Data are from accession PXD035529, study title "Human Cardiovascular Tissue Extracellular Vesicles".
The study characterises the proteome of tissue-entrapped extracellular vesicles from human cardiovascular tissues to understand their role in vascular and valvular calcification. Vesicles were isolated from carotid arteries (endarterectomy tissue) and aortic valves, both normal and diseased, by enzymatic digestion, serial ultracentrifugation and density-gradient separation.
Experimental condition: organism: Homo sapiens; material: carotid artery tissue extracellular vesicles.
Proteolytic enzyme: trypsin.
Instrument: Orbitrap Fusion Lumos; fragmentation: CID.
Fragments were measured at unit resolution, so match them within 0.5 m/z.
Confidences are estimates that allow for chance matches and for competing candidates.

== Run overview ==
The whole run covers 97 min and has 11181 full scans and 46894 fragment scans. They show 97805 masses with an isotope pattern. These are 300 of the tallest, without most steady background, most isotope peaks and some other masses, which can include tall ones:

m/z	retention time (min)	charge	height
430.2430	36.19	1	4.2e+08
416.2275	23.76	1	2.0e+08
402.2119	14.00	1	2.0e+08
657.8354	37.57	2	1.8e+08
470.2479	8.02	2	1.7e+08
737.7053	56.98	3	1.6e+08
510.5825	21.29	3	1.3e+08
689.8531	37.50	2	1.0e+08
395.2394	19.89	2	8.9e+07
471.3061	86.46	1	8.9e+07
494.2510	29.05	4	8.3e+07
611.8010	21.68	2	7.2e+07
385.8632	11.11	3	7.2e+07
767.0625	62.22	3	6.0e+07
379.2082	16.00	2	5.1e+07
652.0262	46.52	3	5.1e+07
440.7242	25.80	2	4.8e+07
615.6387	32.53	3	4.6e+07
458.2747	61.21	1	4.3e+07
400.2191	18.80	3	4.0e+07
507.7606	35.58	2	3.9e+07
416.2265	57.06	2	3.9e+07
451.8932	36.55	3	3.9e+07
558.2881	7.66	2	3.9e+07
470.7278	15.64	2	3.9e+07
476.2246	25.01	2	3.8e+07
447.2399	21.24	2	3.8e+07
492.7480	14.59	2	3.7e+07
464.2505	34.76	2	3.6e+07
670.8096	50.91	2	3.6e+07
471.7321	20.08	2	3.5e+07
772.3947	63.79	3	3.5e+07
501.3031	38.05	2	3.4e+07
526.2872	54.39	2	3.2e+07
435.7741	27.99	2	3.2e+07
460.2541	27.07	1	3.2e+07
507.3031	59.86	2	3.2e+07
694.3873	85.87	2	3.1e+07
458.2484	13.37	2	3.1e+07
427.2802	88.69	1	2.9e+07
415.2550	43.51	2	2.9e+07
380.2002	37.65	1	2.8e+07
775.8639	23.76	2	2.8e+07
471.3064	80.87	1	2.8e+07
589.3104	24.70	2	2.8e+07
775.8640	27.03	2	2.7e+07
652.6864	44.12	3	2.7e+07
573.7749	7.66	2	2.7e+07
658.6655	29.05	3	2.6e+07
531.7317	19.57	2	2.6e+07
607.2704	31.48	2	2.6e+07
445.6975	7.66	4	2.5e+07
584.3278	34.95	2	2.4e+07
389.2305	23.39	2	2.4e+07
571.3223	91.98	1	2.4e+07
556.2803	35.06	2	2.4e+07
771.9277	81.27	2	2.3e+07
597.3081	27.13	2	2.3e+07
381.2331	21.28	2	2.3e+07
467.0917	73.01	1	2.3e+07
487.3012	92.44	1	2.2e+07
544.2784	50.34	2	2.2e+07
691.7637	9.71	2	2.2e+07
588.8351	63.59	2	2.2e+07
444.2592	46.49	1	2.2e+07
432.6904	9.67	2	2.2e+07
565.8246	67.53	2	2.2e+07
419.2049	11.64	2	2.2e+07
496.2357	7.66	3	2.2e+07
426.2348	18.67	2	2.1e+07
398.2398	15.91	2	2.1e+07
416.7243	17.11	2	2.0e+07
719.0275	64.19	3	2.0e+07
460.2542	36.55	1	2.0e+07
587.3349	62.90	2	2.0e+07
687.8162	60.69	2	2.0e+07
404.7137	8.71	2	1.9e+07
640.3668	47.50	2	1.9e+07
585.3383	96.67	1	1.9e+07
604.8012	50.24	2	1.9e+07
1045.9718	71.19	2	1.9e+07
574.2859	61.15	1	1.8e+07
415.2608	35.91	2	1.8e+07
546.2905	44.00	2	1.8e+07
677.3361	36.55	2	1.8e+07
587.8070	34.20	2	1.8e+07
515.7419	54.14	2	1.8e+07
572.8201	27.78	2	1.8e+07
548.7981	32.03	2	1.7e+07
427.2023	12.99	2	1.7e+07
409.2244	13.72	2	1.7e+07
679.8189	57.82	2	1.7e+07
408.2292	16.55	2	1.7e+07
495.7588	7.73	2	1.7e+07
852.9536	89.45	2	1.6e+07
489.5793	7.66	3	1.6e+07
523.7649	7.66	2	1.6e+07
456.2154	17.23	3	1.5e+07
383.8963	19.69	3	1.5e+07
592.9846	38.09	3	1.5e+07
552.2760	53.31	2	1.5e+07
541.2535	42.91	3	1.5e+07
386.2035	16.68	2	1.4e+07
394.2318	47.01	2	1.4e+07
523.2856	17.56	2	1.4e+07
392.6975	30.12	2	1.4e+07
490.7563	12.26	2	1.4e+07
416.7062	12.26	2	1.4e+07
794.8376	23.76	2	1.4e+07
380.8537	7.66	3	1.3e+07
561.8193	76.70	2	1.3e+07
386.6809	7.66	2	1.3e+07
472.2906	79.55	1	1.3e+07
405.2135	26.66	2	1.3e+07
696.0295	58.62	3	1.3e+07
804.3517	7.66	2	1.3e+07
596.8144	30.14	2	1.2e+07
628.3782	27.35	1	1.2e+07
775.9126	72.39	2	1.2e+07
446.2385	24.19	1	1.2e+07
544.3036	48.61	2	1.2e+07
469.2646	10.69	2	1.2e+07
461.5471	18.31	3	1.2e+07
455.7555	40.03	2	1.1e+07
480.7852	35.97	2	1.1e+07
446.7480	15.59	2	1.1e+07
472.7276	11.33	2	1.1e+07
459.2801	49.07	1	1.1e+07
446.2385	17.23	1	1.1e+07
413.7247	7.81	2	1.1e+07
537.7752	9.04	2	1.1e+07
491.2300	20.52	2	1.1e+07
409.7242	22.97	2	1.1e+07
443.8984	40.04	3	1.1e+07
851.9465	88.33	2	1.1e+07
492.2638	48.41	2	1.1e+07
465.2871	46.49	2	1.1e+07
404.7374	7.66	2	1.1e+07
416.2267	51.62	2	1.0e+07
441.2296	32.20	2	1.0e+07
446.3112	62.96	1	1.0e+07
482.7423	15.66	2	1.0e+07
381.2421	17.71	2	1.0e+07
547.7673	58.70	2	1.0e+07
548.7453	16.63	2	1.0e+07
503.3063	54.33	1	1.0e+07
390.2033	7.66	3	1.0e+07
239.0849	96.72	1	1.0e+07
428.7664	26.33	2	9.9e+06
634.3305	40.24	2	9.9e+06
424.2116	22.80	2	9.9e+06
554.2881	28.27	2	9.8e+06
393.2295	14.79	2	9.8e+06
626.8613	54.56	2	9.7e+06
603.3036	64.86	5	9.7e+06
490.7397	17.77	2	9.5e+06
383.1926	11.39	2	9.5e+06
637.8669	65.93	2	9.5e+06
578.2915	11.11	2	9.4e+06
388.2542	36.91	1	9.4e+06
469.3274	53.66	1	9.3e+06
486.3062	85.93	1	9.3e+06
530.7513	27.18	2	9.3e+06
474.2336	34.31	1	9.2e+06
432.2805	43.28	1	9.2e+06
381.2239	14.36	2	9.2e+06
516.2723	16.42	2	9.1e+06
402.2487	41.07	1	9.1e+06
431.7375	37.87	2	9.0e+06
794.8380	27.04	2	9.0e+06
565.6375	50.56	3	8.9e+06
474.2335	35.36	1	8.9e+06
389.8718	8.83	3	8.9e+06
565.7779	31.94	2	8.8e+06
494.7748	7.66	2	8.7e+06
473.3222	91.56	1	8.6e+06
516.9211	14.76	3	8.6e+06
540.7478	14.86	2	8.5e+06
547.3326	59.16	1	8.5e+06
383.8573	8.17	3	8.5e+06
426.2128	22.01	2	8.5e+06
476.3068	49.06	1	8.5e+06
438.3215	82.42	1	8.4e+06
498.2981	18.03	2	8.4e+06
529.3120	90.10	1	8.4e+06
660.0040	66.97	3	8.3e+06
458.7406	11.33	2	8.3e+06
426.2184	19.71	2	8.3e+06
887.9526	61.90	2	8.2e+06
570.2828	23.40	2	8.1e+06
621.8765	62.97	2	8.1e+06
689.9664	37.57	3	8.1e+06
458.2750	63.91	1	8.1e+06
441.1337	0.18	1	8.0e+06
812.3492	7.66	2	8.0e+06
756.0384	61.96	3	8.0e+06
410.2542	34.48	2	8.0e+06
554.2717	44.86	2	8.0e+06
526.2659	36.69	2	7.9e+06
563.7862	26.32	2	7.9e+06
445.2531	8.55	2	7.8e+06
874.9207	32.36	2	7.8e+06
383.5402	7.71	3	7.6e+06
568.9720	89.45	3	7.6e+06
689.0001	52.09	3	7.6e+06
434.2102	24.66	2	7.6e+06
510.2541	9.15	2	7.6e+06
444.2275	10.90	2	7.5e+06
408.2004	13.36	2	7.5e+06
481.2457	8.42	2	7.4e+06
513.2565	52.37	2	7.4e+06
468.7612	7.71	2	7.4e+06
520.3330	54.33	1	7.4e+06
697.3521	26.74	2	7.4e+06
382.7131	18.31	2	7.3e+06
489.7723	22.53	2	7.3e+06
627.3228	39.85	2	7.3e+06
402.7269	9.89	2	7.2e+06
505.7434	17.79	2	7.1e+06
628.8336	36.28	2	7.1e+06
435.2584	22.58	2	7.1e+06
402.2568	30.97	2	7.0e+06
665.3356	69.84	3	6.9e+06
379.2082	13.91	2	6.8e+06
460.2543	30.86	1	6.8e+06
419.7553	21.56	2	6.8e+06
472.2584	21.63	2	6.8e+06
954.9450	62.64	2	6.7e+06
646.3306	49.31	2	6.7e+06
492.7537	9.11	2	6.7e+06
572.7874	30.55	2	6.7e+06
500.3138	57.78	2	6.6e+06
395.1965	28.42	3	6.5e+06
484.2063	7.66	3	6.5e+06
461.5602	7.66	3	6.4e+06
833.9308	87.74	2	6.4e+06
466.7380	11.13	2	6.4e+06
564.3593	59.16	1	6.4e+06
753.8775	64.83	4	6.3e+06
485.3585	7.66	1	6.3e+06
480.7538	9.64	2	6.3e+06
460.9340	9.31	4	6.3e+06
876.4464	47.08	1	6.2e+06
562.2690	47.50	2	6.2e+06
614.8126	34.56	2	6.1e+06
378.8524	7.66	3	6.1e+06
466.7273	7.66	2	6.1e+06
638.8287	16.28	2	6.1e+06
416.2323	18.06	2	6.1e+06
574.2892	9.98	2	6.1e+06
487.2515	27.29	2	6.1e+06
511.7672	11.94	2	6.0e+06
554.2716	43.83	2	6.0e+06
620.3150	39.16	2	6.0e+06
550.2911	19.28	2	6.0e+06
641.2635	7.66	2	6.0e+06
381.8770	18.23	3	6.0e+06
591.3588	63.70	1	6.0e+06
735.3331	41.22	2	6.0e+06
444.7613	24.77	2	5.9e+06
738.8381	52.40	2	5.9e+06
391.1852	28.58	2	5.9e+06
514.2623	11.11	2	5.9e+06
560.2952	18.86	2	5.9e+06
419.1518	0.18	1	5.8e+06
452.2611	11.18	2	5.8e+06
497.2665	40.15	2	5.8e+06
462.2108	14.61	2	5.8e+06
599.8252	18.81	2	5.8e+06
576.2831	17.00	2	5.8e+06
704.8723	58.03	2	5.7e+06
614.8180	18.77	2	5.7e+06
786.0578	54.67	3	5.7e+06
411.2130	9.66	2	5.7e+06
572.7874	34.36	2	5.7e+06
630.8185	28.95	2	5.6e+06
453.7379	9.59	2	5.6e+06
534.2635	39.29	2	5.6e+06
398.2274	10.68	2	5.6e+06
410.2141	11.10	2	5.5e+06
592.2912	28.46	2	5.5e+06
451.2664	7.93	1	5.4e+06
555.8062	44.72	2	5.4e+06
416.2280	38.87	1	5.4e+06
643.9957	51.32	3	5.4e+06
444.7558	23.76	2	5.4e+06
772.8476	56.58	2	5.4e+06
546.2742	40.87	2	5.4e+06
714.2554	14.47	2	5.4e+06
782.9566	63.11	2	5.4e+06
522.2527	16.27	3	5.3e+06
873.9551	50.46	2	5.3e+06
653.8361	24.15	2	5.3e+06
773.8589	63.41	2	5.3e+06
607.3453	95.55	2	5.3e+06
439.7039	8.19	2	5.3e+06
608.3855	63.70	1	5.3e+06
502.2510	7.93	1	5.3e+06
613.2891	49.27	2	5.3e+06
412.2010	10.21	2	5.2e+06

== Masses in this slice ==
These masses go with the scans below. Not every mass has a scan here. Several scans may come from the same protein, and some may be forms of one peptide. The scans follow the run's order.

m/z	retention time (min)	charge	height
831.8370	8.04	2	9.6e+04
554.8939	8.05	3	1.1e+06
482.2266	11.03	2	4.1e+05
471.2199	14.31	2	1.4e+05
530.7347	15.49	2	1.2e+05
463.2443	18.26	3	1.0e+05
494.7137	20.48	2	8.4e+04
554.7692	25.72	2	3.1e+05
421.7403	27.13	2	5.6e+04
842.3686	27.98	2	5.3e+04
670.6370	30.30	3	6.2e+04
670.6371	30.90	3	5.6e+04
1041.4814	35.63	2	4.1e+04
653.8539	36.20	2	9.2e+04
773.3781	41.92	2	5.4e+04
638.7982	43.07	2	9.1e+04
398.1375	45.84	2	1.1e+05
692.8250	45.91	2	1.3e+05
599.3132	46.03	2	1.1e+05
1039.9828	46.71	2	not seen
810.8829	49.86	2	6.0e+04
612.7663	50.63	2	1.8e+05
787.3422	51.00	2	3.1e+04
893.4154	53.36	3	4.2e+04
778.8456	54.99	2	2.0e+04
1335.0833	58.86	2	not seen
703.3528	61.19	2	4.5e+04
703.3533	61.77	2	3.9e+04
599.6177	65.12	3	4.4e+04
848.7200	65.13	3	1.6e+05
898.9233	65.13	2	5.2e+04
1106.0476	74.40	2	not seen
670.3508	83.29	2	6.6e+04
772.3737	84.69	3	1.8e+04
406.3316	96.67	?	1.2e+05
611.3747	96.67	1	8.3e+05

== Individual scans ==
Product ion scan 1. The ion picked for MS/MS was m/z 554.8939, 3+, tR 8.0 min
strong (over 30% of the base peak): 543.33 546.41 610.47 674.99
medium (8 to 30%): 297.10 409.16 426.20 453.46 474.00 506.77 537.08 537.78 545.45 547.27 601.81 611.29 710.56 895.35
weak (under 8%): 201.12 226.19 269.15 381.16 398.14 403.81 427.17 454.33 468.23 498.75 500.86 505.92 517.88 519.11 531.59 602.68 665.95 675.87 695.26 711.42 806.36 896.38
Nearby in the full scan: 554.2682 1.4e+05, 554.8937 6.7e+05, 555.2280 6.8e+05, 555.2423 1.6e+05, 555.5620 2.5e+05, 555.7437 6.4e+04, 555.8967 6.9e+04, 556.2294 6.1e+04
Best candidate: ENAEQGEVDM[Dioxidation]ESHR (85%); else another sequence or form (15%)
From: CD99 antigen (CD99, P14209)
Assignments: b2-H2O at 226.19 | b3-H2O at 297.10 | y3-H2O at 381.16 | y6^2 at 403.81 | b4-H2O at 426.20 | y7^2 at 453.46 | y12^3 at 474.00 | y8^2 at 517.88 | y9^2 at 546.41 | y10^2 at 610.47 | y11^2 at 674.99 | y12^2 at 710.56 | y6 at 806.36

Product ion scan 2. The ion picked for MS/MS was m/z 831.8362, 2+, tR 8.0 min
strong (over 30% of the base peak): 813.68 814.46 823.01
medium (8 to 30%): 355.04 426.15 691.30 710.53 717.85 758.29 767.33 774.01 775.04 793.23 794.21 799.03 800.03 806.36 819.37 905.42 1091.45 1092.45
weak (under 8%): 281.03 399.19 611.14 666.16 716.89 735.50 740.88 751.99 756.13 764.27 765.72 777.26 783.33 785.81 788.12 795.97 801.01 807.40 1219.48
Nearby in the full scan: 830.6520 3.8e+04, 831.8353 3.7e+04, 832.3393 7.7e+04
Best candidate: ENAEQGEVDM[Dioxidation]ESHR (85%); else another sequence or form (15%)
From: CD99 antigen (CD99, P14209)
Assignments: y3 at 399.19 | b4-H2O at 426.15 | b6-H2O at 611.14 | y5 at 691.30 | y12^2 at 710.53 | b7 at 758.29 | y13^2 at 767.33 | y6 at 806.36 | y6 iso1 at 807.40 | parent-H2O^2 at 823.01 | y7 at 905.42 | y9 at 1091.45 | y9 iso1 at 1092.45 | y10 at 1219.48

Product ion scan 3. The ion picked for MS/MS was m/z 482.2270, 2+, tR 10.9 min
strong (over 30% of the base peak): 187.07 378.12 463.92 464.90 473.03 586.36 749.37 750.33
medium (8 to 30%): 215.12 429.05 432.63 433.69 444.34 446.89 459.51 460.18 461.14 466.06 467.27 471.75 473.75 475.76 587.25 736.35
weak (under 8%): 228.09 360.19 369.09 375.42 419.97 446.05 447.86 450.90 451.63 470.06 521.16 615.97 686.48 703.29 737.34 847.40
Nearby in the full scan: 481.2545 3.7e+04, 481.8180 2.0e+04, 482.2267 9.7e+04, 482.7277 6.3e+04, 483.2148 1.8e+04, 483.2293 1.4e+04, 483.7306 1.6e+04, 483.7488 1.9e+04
Best candidate: DVM[Dioxidation]PEVNK (90%)
From: Glucose-6-phosphate isomerase (GPI, P06744)
Assignments: a2 at 187.07 | b2 at 215.12 | y6^2 at 375.42 | b3 at 378.12 | parent-H2O^2 at 473.03 | y5 at 586.36 | y5 iso1 at 587.25 | b6 at 703.29 | y6 at 749.37 | y6 iso1 at 750.33

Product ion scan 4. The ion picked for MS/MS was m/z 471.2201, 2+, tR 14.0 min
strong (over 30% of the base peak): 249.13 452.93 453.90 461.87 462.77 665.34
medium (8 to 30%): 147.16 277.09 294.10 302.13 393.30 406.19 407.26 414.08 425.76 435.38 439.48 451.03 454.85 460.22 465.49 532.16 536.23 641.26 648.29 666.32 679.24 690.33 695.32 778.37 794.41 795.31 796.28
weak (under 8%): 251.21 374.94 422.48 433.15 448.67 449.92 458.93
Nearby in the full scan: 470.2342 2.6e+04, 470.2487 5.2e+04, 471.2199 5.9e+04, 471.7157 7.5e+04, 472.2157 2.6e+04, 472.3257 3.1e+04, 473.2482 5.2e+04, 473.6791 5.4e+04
Best candidate: M[Dioxidation]LEEIM[Oxidation]K (90%)
From: Fibrinogen gamma chain (FGG, P02679)
Assignments: y1 at 147.16 | a2 at 249.13 | b2 at 277.09 | y2 at 294.10 | b3 at 406.19 | y3 at 407.26 | parent-H2O^2 at 461.87 | y4 at 536.23 | b5 at 648.29 | y5 at 665.34 | y5 iso1 at 666.32 | y6 at 778.37 | b6 at 795.31

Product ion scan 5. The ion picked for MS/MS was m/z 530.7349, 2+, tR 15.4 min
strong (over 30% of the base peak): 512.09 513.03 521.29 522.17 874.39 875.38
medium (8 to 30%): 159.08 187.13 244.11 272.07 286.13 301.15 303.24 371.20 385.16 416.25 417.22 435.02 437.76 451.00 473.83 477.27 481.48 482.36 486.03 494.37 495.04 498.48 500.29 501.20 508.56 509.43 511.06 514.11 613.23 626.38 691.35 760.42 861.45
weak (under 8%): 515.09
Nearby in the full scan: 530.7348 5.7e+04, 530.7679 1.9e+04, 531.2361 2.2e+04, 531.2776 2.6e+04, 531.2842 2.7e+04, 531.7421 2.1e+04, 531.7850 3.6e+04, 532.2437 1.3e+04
Best candidate: SVNFDM[Dioxidation]TSK (90%)
From: Programmed cell death 6-interacting protein (PDCD6IP, Q8WUM4)
Assignments: a2 at 159.08 | b2 at 187.13 | b3 at 301.15 | y7^2 at 437.76 | parent-H2O^2 at 522.17 | y5 at 613.23 | y6 at 760.42 | y7 at 874.39 | y7 iso1 at 875.38

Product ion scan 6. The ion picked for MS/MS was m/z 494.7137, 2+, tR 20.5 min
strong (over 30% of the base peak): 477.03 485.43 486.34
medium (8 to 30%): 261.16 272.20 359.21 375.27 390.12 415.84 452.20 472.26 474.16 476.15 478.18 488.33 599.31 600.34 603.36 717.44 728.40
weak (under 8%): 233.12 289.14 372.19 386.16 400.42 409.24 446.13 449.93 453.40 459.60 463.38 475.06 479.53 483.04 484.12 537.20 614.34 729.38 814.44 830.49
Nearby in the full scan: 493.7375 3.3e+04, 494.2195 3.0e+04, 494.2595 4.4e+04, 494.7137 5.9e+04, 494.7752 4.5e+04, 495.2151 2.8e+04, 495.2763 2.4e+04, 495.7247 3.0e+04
Best candidate: M[Dioxidation]PEFYNR (90%)
From: Argininosuccinate synthase (ASS1, P00966)
Assignments: a2 at 233.12 | b2 at 261.16 | y2-NH3 at 272.20 | y2 at 289.14 | b3-H2O at 372.19 | b3 at 390.12 | y3 at 452.20 | parent-H2O^2 at 485.43 | b4 at 537.20 | y4 at 599.31 | y5 at 728.40 | b6 at 814.44

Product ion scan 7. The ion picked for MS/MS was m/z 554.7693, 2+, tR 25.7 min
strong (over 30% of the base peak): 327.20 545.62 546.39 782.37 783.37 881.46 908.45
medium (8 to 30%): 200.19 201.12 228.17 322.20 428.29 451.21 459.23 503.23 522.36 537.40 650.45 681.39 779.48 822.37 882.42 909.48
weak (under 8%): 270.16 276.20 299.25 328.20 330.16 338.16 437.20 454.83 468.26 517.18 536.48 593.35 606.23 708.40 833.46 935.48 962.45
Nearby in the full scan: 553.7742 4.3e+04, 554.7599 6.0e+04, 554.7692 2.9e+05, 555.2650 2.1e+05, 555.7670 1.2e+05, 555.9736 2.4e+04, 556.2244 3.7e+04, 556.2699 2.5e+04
Best candidate: NLVTEDVM[Dioxidation]R (90%)
From: Glucose-6-phosphate isomerase (GPI, P06744)
Assignments: a2 at 200.19 | b2 at 228.17 | a3 at 299.25 | b3 at 327.20 | y2 at 338.16 | b4 at 428.29 | y3 at 437.20 | parent-H2O^2 at 545.62 | y5 at 681.39 | y6 at 782.37 | y6 iso1 at 783.37 | y7 at 881.46 | y7 iso1 at 882.42

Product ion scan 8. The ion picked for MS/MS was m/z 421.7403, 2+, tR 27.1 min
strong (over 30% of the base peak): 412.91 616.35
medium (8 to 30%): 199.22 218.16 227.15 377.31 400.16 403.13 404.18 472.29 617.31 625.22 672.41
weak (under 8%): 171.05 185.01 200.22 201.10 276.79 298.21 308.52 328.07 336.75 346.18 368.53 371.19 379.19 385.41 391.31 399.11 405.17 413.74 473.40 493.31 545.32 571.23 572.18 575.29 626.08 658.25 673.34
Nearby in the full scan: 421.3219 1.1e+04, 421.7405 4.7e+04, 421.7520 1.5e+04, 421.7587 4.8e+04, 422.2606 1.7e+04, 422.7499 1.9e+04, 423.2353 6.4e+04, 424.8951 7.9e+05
Best candidate: ALLQAQQA (95%)
From: Argininosuccinate lyase (ASL, P04424)
Assignments: b2 at 185.01 | y2 at 218.16 | b3 at 298.21 | y3-H2O at 328.07 | y3 at 346.18 | y4-NH3 at 400.16 | parent-H2O^2 at 412.91 | y5 at 545.32 | b6 at 625.22 | b6 iso1 at 626.08 | y6 at 658.25

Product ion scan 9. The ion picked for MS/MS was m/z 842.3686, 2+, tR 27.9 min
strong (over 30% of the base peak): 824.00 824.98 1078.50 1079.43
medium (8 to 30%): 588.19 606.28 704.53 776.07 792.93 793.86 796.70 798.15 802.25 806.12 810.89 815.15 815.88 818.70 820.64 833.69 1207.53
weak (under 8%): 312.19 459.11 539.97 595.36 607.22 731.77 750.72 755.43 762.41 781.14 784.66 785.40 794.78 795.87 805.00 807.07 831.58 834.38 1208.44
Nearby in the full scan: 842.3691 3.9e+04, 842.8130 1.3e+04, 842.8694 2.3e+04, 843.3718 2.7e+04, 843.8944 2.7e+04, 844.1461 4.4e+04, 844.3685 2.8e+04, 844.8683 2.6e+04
Best candidate: FESLEP[Oxidation]EM[Oxidation]NNQASR (35%); else another sequence or form (65%)
From: Spectrin beta chain, non-erythrocytic 1 (SPTBN1, Q01082), if the peptide is right
Assignments: b4-H2O at 459.11 | y9^2 at 539.97 | b5-H2O at 588.19 | y10-H2O^2 at 595.36 | b5 at 606.28 | b5 iso1 at 607.22 | y12^2 at 704.53 | parent-H2O^2 at 833.69 | y9 at 1078.50 | y9 iso1 at 1079.43 | y10 at 1207.53 | y10 iso1 at 1208.44

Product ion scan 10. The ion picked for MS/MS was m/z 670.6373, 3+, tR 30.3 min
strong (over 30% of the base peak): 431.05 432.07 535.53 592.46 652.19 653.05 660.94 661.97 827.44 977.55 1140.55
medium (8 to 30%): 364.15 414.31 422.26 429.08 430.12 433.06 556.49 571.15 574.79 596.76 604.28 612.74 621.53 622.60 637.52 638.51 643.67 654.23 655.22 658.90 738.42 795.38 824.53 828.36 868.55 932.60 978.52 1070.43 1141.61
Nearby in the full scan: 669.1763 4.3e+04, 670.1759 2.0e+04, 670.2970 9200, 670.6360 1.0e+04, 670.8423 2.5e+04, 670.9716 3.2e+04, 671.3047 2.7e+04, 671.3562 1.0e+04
Best candidate: M[Dioxidation]AQPAHASDEIYEIM[Oxidation]QK (35%); else another sequence or form (65%)
From: Platelet-derived growth factor receptor beta (PDGFRB, P09619), if the peptide is right
Assignments: y3 at 422.26 | y8^2 or y4 at 535.53 | b11^2 at 592.46 | b13^2 at 738.42 | y14^2 at 824.53 | y6 at 827.44 | y6 iso1 at 828.36 | b15^2 at 868.55 | b16^2 at 932.60 | b10 at 1070.43

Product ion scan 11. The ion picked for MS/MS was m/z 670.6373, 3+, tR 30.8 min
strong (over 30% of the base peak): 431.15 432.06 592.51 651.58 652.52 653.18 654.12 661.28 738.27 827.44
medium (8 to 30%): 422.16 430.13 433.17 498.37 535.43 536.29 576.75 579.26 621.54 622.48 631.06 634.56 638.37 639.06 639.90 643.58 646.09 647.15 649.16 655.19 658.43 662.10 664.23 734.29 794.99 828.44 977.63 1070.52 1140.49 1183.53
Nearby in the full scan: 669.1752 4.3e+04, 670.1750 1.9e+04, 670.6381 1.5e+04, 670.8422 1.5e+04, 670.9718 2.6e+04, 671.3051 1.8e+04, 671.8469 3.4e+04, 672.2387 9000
Best candidate: M[Dioxidation]AQPAHASDEIYEIM[Oxidation]QK (25%); else another sequence or form (75%)
From: Platelet-derived growth factor receptor beta (PDGFRB, P09619), if the peptide is right
Assignments: y3 at 422.16 | y4 or y8^2 at 535.43 | b11^2 at 592.51 | y5 at 664.23 | b13^2 at 738.27 | b14^2 at 794.99 | y6 at 827.44 | y6 iso1 at 828.44 | b10 at 1070.52 | b11 at 1183.53

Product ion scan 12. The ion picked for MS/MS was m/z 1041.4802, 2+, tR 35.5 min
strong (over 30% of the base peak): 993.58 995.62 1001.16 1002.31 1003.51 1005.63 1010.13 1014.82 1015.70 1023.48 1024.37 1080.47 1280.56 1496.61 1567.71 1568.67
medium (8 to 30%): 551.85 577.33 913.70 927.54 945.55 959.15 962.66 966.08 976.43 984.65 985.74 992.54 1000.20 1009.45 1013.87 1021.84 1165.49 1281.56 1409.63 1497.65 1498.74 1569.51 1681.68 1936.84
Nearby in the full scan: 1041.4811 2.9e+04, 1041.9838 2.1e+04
Best candidate: TQTAIASEDM[Dioxidation]PNTLTEAEK (40%); else another sequence or form (60%)
From: Spectrin beta chain, non-erythrocytic 1 (SPTBN1, Q01082), if the peptide is right
Assignments: y5 at 577.33 | y9 at 1002.31 | y9 iso1 at 1003.51 | b10 at 1080.47 | y10 at 1165.49 | y11 at 1280.56 | y11 iso1 at 1281.56 | y12 at 1409.63 | y13 at 1496.61 | y13 iso1 at 1497.65 | y14 at 1567.71 | y14 iso1 at 1568.67

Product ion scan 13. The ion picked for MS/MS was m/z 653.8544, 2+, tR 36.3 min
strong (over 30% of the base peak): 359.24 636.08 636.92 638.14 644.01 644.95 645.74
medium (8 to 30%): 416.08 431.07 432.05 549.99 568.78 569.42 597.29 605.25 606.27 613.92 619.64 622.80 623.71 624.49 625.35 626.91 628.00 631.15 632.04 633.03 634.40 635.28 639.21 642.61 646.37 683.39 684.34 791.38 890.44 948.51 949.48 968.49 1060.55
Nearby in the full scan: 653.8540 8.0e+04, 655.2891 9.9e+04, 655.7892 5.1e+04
Best candidate: IGPAGEVPQVPDK (90%)
From: Solute carrier organic anion transporter family member 2B1 (SLCO2B1, O94956)
Assignments: y3 at 359.24 | y11^2 at 568.78 | y12^2 at 597.29 | b7-H2O at 606.27 | b7 at 624.49 | b7 iso1 at 625.35 | y6 at 683.39 | y6 iso1 at 684.34 | b10 at 948.51 | b10 iso1 at 949.48 | y9 at 968.49

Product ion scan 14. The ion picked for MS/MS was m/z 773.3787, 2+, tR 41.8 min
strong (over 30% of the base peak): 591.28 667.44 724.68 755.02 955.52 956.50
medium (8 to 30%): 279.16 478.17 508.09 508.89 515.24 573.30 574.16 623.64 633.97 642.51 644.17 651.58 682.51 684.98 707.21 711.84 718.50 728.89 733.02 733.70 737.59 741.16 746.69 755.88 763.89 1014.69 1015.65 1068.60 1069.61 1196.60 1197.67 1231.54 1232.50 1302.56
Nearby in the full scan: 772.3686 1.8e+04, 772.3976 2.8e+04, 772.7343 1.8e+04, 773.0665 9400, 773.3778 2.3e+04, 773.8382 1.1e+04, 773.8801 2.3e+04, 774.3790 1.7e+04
Best candidate: DM[Dioxidation]AQLPETEIAPAK (40%); else another sequence or form (60%)
From: Microtubule-associated protein 4 (MAP4, P27816), if the peptide is right
Assignments: b2 at 279.16 | b4 at 478.17 | b5-H2O at 573.30 | b5-NH3 at 574.16 | b5 at 591.28 | y9 at 955.52 | y9 iso1 at 956.50 | y10 at 1068.60 | y10 iso1 at 1069.61 | y11 at 1196.60 | y11 iso1 at 1197.67 | b11 at 1231.54 | b11 iso1 at 1232.50

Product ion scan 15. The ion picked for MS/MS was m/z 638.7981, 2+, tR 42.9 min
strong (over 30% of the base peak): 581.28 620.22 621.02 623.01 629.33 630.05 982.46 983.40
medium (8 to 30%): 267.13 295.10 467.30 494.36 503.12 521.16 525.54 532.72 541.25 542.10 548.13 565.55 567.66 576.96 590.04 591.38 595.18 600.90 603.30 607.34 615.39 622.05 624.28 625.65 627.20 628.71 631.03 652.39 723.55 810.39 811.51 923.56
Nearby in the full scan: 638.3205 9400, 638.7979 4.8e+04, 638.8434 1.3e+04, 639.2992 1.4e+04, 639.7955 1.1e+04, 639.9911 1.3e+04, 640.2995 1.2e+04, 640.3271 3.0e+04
Best candidate: FFGDSAASM[Dioxidation]AIK (85%); else another sequence or form (15%)
From: Hypoxia up-regulated protein 1 (HYOU1, Q9Y4L1)
Assignments: a2 at 267.13 | b2 at 295.10 | b4 at 467.30 | y4 at 494.36 | y11^2 at 565.55 | y5 at 581.28 | b6-H2O at 607.34 | parent-H2O^2 at 630.05 | y6 at 652.39 | y7 at 723.55 | y8 at 810.39 | y10 at 982.46 | y10 iso1 at 983.40

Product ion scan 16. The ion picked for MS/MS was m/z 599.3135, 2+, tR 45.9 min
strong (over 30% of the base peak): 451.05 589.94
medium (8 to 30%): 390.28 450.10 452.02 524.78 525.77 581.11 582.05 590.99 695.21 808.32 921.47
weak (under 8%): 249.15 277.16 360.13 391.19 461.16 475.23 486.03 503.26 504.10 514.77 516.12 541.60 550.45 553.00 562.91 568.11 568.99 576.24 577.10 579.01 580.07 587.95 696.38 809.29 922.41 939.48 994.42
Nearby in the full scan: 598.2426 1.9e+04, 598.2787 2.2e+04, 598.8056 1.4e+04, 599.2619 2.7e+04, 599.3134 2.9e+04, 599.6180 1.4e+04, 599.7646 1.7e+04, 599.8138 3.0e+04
Best candidate: YIIIGDM[Dioxidation]GVGK (90%)
From: Ras-related protein Rab-14 (RAB14, P61106)
Assignments: a2 at 249.15 | b2 at 277.16 | y4 at 360.13 | b3 at 390.28 | b3 iso1 at 391.19 | y9^2 at 461.16 | a4 at 475.23 | b4 at 503.26 | parent-H2O^2 at 589.94 | y7 at 695.21 | y7 iso1 at 696.38 | y8 at 808.32 | y8 iso1 at 809.29 | y9 at 921.47 | y9 iso1 at 922.41 | b9 at 994.42

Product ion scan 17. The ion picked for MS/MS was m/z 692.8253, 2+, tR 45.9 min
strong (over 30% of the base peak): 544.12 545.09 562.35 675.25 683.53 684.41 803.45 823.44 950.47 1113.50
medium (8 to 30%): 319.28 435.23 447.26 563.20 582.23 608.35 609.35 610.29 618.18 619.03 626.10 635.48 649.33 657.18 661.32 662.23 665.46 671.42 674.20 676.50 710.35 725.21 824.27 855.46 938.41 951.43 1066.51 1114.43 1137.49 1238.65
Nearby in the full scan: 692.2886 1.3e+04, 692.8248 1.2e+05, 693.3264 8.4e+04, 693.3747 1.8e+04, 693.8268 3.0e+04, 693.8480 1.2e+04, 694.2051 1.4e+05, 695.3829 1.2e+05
Best candidate: DGVM[Dioxidation]FQIDQATK (90%)
From: Mammalian ependymin-related protein 1 (EPDR1, Q9UM22)
Assignments: y3 at 319.28 | b4 at 435.23 | y4 at 447.26 | y5 at 562.35 | y5 iso1 at 563.20 | b5 at 582.23 | y11^2 at 635.48 | y6 at 675.25 | parent-H2O^2 at 683.53 | b6 at 710.35 | y7 at 803.45 | b7 at 823.44 | b7 iso1 at 824.27 | b8 at 938.41 | y8 at 950.47 | y8 iso1 at 951.43 | b9 at 1066.51 | y9 at 1113.50 | y9 iso1 at 1114.43 | b10 at 1137.49 | b11 at 1238.65

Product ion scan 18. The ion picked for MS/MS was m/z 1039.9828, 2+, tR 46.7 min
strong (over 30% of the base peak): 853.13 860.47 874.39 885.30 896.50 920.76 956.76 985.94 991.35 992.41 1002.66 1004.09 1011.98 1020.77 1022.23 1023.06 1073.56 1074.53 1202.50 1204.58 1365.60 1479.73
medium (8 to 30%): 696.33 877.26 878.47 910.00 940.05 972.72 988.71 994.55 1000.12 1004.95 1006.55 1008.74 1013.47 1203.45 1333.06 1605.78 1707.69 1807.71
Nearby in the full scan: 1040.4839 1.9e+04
Best candidate: TVSEALLM[Dioxidation]EPTDDGNTTPR (40%); else another sequence or form (60%)
From: SPARC-like protein 1 (SPARCL1, Q14515), if the peptide is right
Assignments: b7-H2O at 696.33 | b8 at 877.26 | y16^2 at 896.50 | y17^2 at 940.05 | b9 at 1006.55 | y10 at 1073.56 | y10 iso1 at 1074.53 | y11 at 1202.50 | y11 iso1 at 1203.45 | b11 at 1204.58 | y12 at 1365.60 | b15 at 1605.78 | b17 at 1807.71

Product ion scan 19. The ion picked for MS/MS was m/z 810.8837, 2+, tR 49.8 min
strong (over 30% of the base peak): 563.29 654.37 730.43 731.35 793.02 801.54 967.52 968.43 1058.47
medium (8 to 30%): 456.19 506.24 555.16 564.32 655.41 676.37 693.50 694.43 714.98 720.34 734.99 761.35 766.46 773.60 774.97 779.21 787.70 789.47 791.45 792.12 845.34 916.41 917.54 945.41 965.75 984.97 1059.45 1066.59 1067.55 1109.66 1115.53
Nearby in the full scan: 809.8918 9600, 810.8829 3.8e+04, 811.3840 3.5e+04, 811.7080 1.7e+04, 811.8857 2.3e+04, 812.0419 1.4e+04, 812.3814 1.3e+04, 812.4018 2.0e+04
Best candidate: M[Dioxidation]YEVVYQIGTETR (85%); else another sequence or form (15%)
From: Prenylcysteine oxidase 1 (PCYOX1, Q9UHG3)
Assignments: b3 at 456.19 | y4 at 506.24 | b4 at 555.16 | y5 at 563.29 | y5 iso1 at 564.32 | b5 at 654.37 | b5 iso1 at 655.41 | y6 at 676.37 | parent-H2O^2 at 801.54 | b7 at 945.41 | y8 at 967.52 | y8 iso1 at 968.43 | b8 at 1058.47 | b8 iso1 at 1059.45 | y9 at 1066.59 | y9 iso1 at 1067.55 | b9 at 1115.53

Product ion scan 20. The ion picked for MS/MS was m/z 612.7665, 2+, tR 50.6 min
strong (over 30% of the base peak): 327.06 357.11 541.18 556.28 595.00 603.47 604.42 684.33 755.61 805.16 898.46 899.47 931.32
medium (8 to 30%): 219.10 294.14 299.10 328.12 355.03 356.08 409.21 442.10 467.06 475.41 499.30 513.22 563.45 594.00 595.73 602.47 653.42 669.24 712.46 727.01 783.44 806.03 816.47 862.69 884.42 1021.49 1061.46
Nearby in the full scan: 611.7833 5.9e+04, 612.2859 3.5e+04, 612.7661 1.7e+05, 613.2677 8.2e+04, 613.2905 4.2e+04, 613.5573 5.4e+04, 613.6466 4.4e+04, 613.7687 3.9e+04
Best candidate: YM[Dioxidation]DVQFDFK (90%)
From: Unconventional myosin-Ic (MYO1C, O00159)
Assignments: y2 at 294.14 | a2 at 299.10 | b2 at 327.06 | y3 at 409.21 | b3 at 442.10 | a4 at 513.22 | b4 at 541.18 | y4 at 556.28 | parent-H2O^2 at 603.47 | b5 at 669.24 | y5 at 684.33 | y6 at 783.44 | y7 at 898.46 | y7 iso1 at 899.47 | b7 at 931.32 | y8 at 1061.46

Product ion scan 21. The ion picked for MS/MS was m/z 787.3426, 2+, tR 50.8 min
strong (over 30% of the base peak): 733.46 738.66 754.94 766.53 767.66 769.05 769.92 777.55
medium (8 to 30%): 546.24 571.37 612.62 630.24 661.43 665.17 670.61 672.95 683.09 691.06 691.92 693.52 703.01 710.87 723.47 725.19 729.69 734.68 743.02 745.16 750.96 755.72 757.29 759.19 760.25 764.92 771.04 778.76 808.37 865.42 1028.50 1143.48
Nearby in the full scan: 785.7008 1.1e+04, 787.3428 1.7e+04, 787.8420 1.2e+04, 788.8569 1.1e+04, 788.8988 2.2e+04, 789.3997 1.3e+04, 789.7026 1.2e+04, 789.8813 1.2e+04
Best candidate: DESVDYVPM[Oxidation]LDM[Oxidation]K (99%)
From: Platelet-derived growth factor receptor beta (PDGFRB, P09619)
Assignments: b5 at 546.24 | y6 at 766.53 | y6 iso1 at 767.66 | b7 at 808.37 | y7 at 865.42 | y8 at 1028.50 | y9 at 1143.48

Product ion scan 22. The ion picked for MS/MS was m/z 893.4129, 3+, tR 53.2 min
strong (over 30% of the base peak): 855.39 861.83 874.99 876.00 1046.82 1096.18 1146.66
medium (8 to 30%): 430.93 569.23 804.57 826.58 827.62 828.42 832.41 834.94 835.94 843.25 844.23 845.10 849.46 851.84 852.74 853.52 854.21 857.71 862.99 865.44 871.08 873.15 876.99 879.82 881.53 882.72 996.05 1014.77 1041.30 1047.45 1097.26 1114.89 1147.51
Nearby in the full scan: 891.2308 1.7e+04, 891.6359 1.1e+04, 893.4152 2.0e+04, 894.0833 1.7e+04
Best candidate: DGDVTVTNDGATILSMM[Dioxidation]DVDHQIAK (15%); else DGDVTVTNDGATILSM[Dioxidation]MDVDHQIAK (15%); else another sequence or form (70%)
From: T-complex protein 1 subunit epsilon (CCT5, P48643), if the peptide is right
Assignments, assuming the first: b6-H2O or y15^3 at 569.23 | y24^3 at 855.39 | y16^2 at 881.53 | y18^2 at 996.05 | y19^2 at 1046.82 | y20^2 at 1096.18 | y21^2 at 1146.66

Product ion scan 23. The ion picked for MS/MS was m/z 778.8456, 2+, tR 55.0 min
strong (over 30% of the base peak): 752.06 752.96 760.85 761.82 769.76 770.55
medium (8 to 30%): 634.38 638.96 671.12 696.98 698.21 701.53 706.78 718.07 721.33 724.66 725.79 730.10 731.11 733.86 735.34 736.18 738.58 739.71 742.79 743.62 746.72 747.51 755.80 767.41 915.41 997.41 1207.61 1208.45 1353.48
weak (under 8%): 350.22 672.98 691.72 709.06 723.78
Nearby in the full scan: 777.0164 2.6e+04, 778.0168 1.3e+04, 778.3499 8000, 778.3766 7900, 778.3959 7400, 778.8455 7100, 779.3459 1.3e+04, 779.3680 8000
Best candidate: DM[Oxidation]SPLSETEM[Dioxidation]ALGK (25%); else another sequence or form (75%)
From: Microtubule-associated protein 4 (MAP4, P27816), if the peptide is right
Assignments: b3 at 350.22 | y12-H2O^2 at 638.96 | y13^2 at 721.33 | parent-H2O^2 at 769.76 | y9 at 997.41 | y11 at 1207.61 | y11 iso1 at 1208.45 | b12 at 1353.48

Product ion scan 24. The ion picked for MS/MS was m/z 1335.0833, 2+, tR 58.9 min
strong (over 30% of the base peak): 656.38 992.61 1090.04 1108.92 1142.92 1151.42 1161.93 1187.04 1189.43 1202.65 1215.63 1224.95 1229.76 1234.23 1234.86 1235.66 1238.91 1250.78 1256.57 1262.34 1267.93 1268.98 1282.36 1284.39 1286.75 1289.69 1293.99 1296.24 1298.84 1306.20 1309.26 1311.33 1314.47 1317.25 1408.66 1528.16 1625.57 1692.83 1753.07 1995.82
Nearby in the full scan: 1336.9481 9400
Best candidate: YADIESSNYM[Oxidation]APYDNYVPSAPER with an M+1 precursor (40%); else another sequence or form (60%)
From: Platelet-derived growth factor receptor beta (PDGFRB, P09619), if the peptide is right
Assignments: y6 at 656.38 | y14 at 1625.57

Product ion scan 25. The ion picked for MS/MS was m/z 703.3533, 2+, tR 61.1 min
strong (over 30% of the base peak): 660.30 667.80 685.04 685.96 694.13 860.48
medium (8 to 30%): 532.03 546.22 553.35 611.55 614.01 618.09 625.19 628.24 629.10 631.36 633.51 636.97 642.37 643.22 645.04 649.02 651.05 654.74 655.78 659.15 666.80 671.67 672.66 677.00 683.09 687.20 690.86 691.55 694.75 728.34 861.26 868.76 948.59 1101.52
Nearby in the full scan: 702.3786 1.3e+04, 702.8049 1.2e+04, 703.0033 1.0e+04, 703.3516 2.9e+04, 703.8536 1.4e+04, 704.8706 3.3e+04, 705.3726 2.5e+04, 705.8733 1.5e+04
Best candidate: DDLW[Oxidation]SIQNLGTK (35%); else another sequence or form (65%)
From: Integrin beta-3 (ITGB3, P05106), if the peptide is right
Assignments: b4 at 546.22 | y6-H2O at 642.37 | y6 at 660.30 | parent-H2O^2 at 694.13 | b6-H2O at 728.34 | y8 at 860.48 | b9 at 1101.52

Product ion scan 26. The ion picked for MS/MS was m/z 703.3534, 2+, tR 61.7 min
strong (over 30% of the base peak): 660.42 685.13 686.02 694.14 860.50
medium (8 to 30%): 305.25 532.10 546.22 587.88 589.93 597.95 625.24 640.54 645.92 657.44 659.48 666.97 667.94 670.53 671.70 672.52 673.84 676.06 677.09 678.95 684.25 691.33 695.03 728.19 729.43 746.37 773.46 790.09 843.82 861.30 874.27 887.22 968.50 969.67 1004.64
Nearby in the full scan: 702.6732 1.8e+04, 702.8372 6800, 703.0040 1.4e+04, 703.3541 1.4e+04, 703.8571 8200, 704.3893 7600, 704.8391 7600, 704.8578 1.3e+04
Best candidate: DDLW[Oxidation]SIQNLGTK (70%); else another sequence or form (30%)
From: Integrin beta-3 (ITGB3, P05106), if the peptide is right
Assignments: y3 at 305.25 | b4 at 546.22 | y11^2 at 645.92 | y6 at 660.42 | parent-H2O^2 at 694.14 | b6 at 746.37 | y7 at 773.46 | y8 at 860.50 | y8 iso1 at 861.30 | b7 at 874.27

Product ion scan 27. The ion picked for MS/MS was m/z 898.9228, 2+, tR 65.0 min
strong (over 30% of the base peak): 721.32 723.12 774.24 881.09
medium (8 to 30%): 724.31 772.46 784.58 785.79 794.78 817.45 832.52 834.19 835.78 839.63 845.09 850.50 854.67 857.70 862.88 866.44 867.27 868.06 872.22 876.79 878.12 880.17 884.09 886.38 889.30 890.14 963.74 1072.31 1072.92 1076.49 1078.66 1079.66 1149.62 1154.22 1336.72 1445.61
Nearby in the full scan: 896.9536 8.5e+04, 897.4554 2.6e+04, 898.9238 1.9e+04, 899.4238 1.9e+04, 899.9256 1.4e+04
Best candidate: SM[Dioxidation]TPAQADLEFLENAK (85%); else another sequence or form (15%)
From: Protein 4.1 (EPB41, P11171)
Assignments: y6 at 721.32 | y13^2 at 723.12 | y14^2 at 774.24 | y7 at 850.50 | parent-H2O^2 at 890.14 | b10 at 1076.49 | y9 at 1078.66 | y10 at 1149.62 | b12 at 1336.72

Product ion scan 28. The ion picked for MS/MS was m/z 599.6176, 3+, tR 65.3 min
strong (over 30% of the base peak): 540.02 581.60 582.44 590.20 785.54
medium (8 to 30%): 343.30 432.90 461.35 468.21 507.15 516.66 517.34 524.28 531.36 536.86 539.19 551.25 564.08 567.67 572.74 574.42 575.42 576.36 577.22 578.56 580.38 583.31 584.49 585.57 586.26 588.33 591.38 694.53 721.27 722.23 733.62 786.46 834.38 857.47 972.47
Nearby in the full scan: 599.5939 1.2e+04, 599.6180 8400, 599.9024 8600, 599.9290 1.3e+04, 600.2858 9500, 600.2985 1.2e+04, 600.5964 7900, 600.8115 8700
Best candidate: SM[Dioxidation]TPAQADLEFLENAK (35%); else another sequence or form (65%)
From: Protein 4.1 (EPB41, P11171), if the peptide is right
Assignments: y4 at 461.35 | y9^2 at 540.02 | y5 at 574.42 | y10^2 at 575.42 | y6 at 721.27 | b13^2 at 733.62 | b8 at 834.38

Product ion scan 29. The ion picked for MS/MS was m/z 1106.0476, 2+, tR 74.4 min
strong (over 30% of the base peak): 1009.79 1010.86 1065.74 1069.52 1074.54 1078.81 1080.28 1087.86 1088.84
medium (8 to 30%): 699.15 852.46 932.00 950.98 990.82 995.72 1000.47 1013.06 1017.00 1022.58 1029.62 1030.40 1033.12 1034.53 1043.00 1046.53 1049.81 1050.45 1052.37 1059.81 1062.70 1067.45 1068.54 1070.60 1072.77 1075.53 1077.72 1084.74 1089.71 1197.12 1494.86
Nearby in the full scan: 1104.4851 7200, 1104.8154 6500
Best candidate: no confident match

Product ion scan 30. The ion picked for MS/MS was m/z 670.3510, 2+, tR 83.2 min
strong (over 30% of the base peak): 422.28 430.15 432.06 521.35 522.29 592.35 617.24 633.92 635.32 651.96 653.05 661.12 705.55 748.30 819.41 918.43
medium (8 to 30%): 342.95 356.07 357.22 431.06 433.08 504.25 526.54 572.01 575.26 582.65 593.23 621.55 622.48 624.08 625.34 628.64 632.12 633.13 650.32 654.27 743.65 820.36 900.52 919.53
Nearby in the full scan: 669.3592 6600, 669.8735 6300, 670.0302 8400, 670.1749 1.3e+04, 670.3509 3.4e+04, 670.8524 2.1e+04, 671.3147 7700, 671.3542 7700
Best candidate: LQDM[Dioxidation]LDGFIKK (30%); else another sequence or form (70%)
From: Eukaryotic translation initiation factor 5 (EIF5, P55010), if the peptide is right
Assignments: b3 at 357.22 | y5-NH3 at 575.26 | y5 at 592.35 | y5 iso1 at 593.23 | b5 at 633.13 | parent-H2O^2 at 661.12 | b6 at 748.30

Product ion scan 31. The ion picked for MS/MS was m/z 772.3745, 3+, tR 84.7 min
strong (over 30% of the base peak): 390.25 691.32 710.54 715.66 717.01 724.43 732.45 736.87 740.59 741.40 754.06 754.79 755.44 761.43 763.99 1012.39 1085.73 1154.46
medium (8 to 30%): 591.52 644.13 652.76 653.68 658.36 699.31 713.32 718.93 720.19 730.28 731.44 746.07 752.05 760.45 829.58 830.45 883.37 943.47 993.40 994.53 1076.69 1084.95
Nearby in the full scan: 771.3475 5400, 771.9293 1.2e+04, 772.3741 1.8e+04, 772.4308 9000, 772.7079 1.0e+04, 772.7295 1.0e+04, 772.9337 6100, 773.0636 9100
Best candidate: LIPEM[Oxidation]DQIFTEVEM[Dioxidation]TTLEK (35%); else another sequence or form (65%)
From: Hypoxia up-regulated protein 1 (HYOU1, Q9Y4L1), if the peptide is right
Assignments: y5 at 591.52 | b6 at 715.66 | b12^2 at 717.01 | y12^2 at 736.87 | y6 at 754.79 | y7 at 883.37

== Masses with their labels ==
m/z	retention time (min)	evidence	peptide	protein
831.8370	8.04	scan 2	ENAEQGEVDM[Dioxidation]ESHR	CD99
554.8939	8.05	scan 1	ENAEQGEVDM[Dioxidation]ESHR	CD99
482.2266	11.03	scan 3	DVM[Dioxidation]PEVNK	GPI
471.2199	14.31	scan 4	M[Dioxidation]LEEIM[Oxidation]K	FGG
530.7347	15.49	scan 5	SVNFDM[Dioxidation]TSK	PDCD6IP
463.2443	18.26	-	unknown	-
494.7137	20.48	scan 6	M[Dioxidation]PEFYNR	ASS1
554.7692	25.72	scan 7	NLVTEDVM[Dioxidation]R	GPI
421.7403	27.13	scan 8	ALLQAQQA	ASL
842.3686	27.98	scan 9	FESLEP[Oxidation]EM[Oxidation]NNQASR (only a guess)	SPTBN1, if the peptide is right
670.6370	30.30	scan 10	M[Dioxidation]AQPAHASDEIYEIM[Oxidation]QK (only a guess)	PDGFRB, if the peptide is right
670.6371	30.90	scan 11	M[Dioxidation]AQPAHASDEIYEIM[Oxidation]QK (only a guess)	PDGFRB, if the peptide is right
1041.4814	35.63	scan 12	TQTAIASEDM[Dioxidation]PNTLTEAEK (only a guess)	SPTBN1, if the peptide is right
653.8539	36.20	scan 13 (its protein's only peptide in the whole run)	IGPAGEVPQVPDK	SLCO2B1 (rests on one peptide)
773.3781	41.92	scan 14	DM[Dioxidation]AQLPETEIAPAK (only a guess)	MAP4, if the peptide is right
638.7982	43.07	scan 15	FFGDSAASM[Dioxidation]AIK	HYOU1
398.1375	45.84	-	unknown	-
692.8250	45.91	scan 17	DGVM[Dioxidation]FQIDQATK	EPDR1
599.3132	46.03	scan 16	YIIIGDM[Dioxidation]GVGK	RAB14
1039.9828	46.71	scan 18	TVSEALLM[Dioxidation]EPTDDGNTTPR (only a guess)	SPARCL1, if the peptide is right
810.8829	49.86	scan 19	M[Dioxidation]YEVVYQIGTETR	PCYOX1
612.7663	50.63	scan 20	YM[Dioxidation]DVQFDFK	MYO1C
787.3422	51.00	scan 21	DESVDYVPM[Oxidation]LDM[Oxidation]K	PDGFRB
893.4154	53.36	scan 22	DGDVTVTNDGATILSMM[Dioxidation]DVDHQIAK (only a guess)	CCT5, if the peptide is right
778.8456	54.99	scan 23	DM[Oxidation]SPLSETEM[Dioxidation]ALGK (only a guess)	MAP4, if the peptide is right
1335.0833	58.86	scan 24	YADIESSNYM[Oxidation]APYDNYVPSAPER with an M+1 precursor (only a guess)	PDGFRB, if the peptide is right
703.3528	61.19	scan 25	DDLW[Oxidation]SIQNLGTK (only a guess)	ITGB3, if the peptide is right
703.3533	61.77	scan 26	DDLW[Oxidation]SIQNLGTK (uncertain)	ITGB3, if the peptide is right
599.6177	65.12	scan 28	SM[Dioxidation]TPAQADLEFLENAK (only a guess)	EPB41, if the peptide is right
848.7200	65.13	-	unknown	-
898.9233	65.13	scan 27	SM[Dioxidation]TPAQADLEFLENAK	EPB41
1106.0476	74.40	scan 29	unknown	-
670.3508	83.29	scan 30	LQDM[Dioxidation]LDGFIKK (only a guess)	EIF5, if the peptide is right
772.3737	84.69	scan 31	LIPEM[Oxidation]DQIFTEVEM[Dioxidation]TTLEK (only a guess)	HYOU1, if the peptide is right
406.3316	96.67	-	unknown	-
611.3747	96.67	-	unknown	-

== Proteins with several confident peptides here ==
- Scans 3 and 7: 2 peptides of Glucose-6-phosphate isomerase (GPI, P06744). These scans cover residues 58-66 and 117-124 of its 558 residues.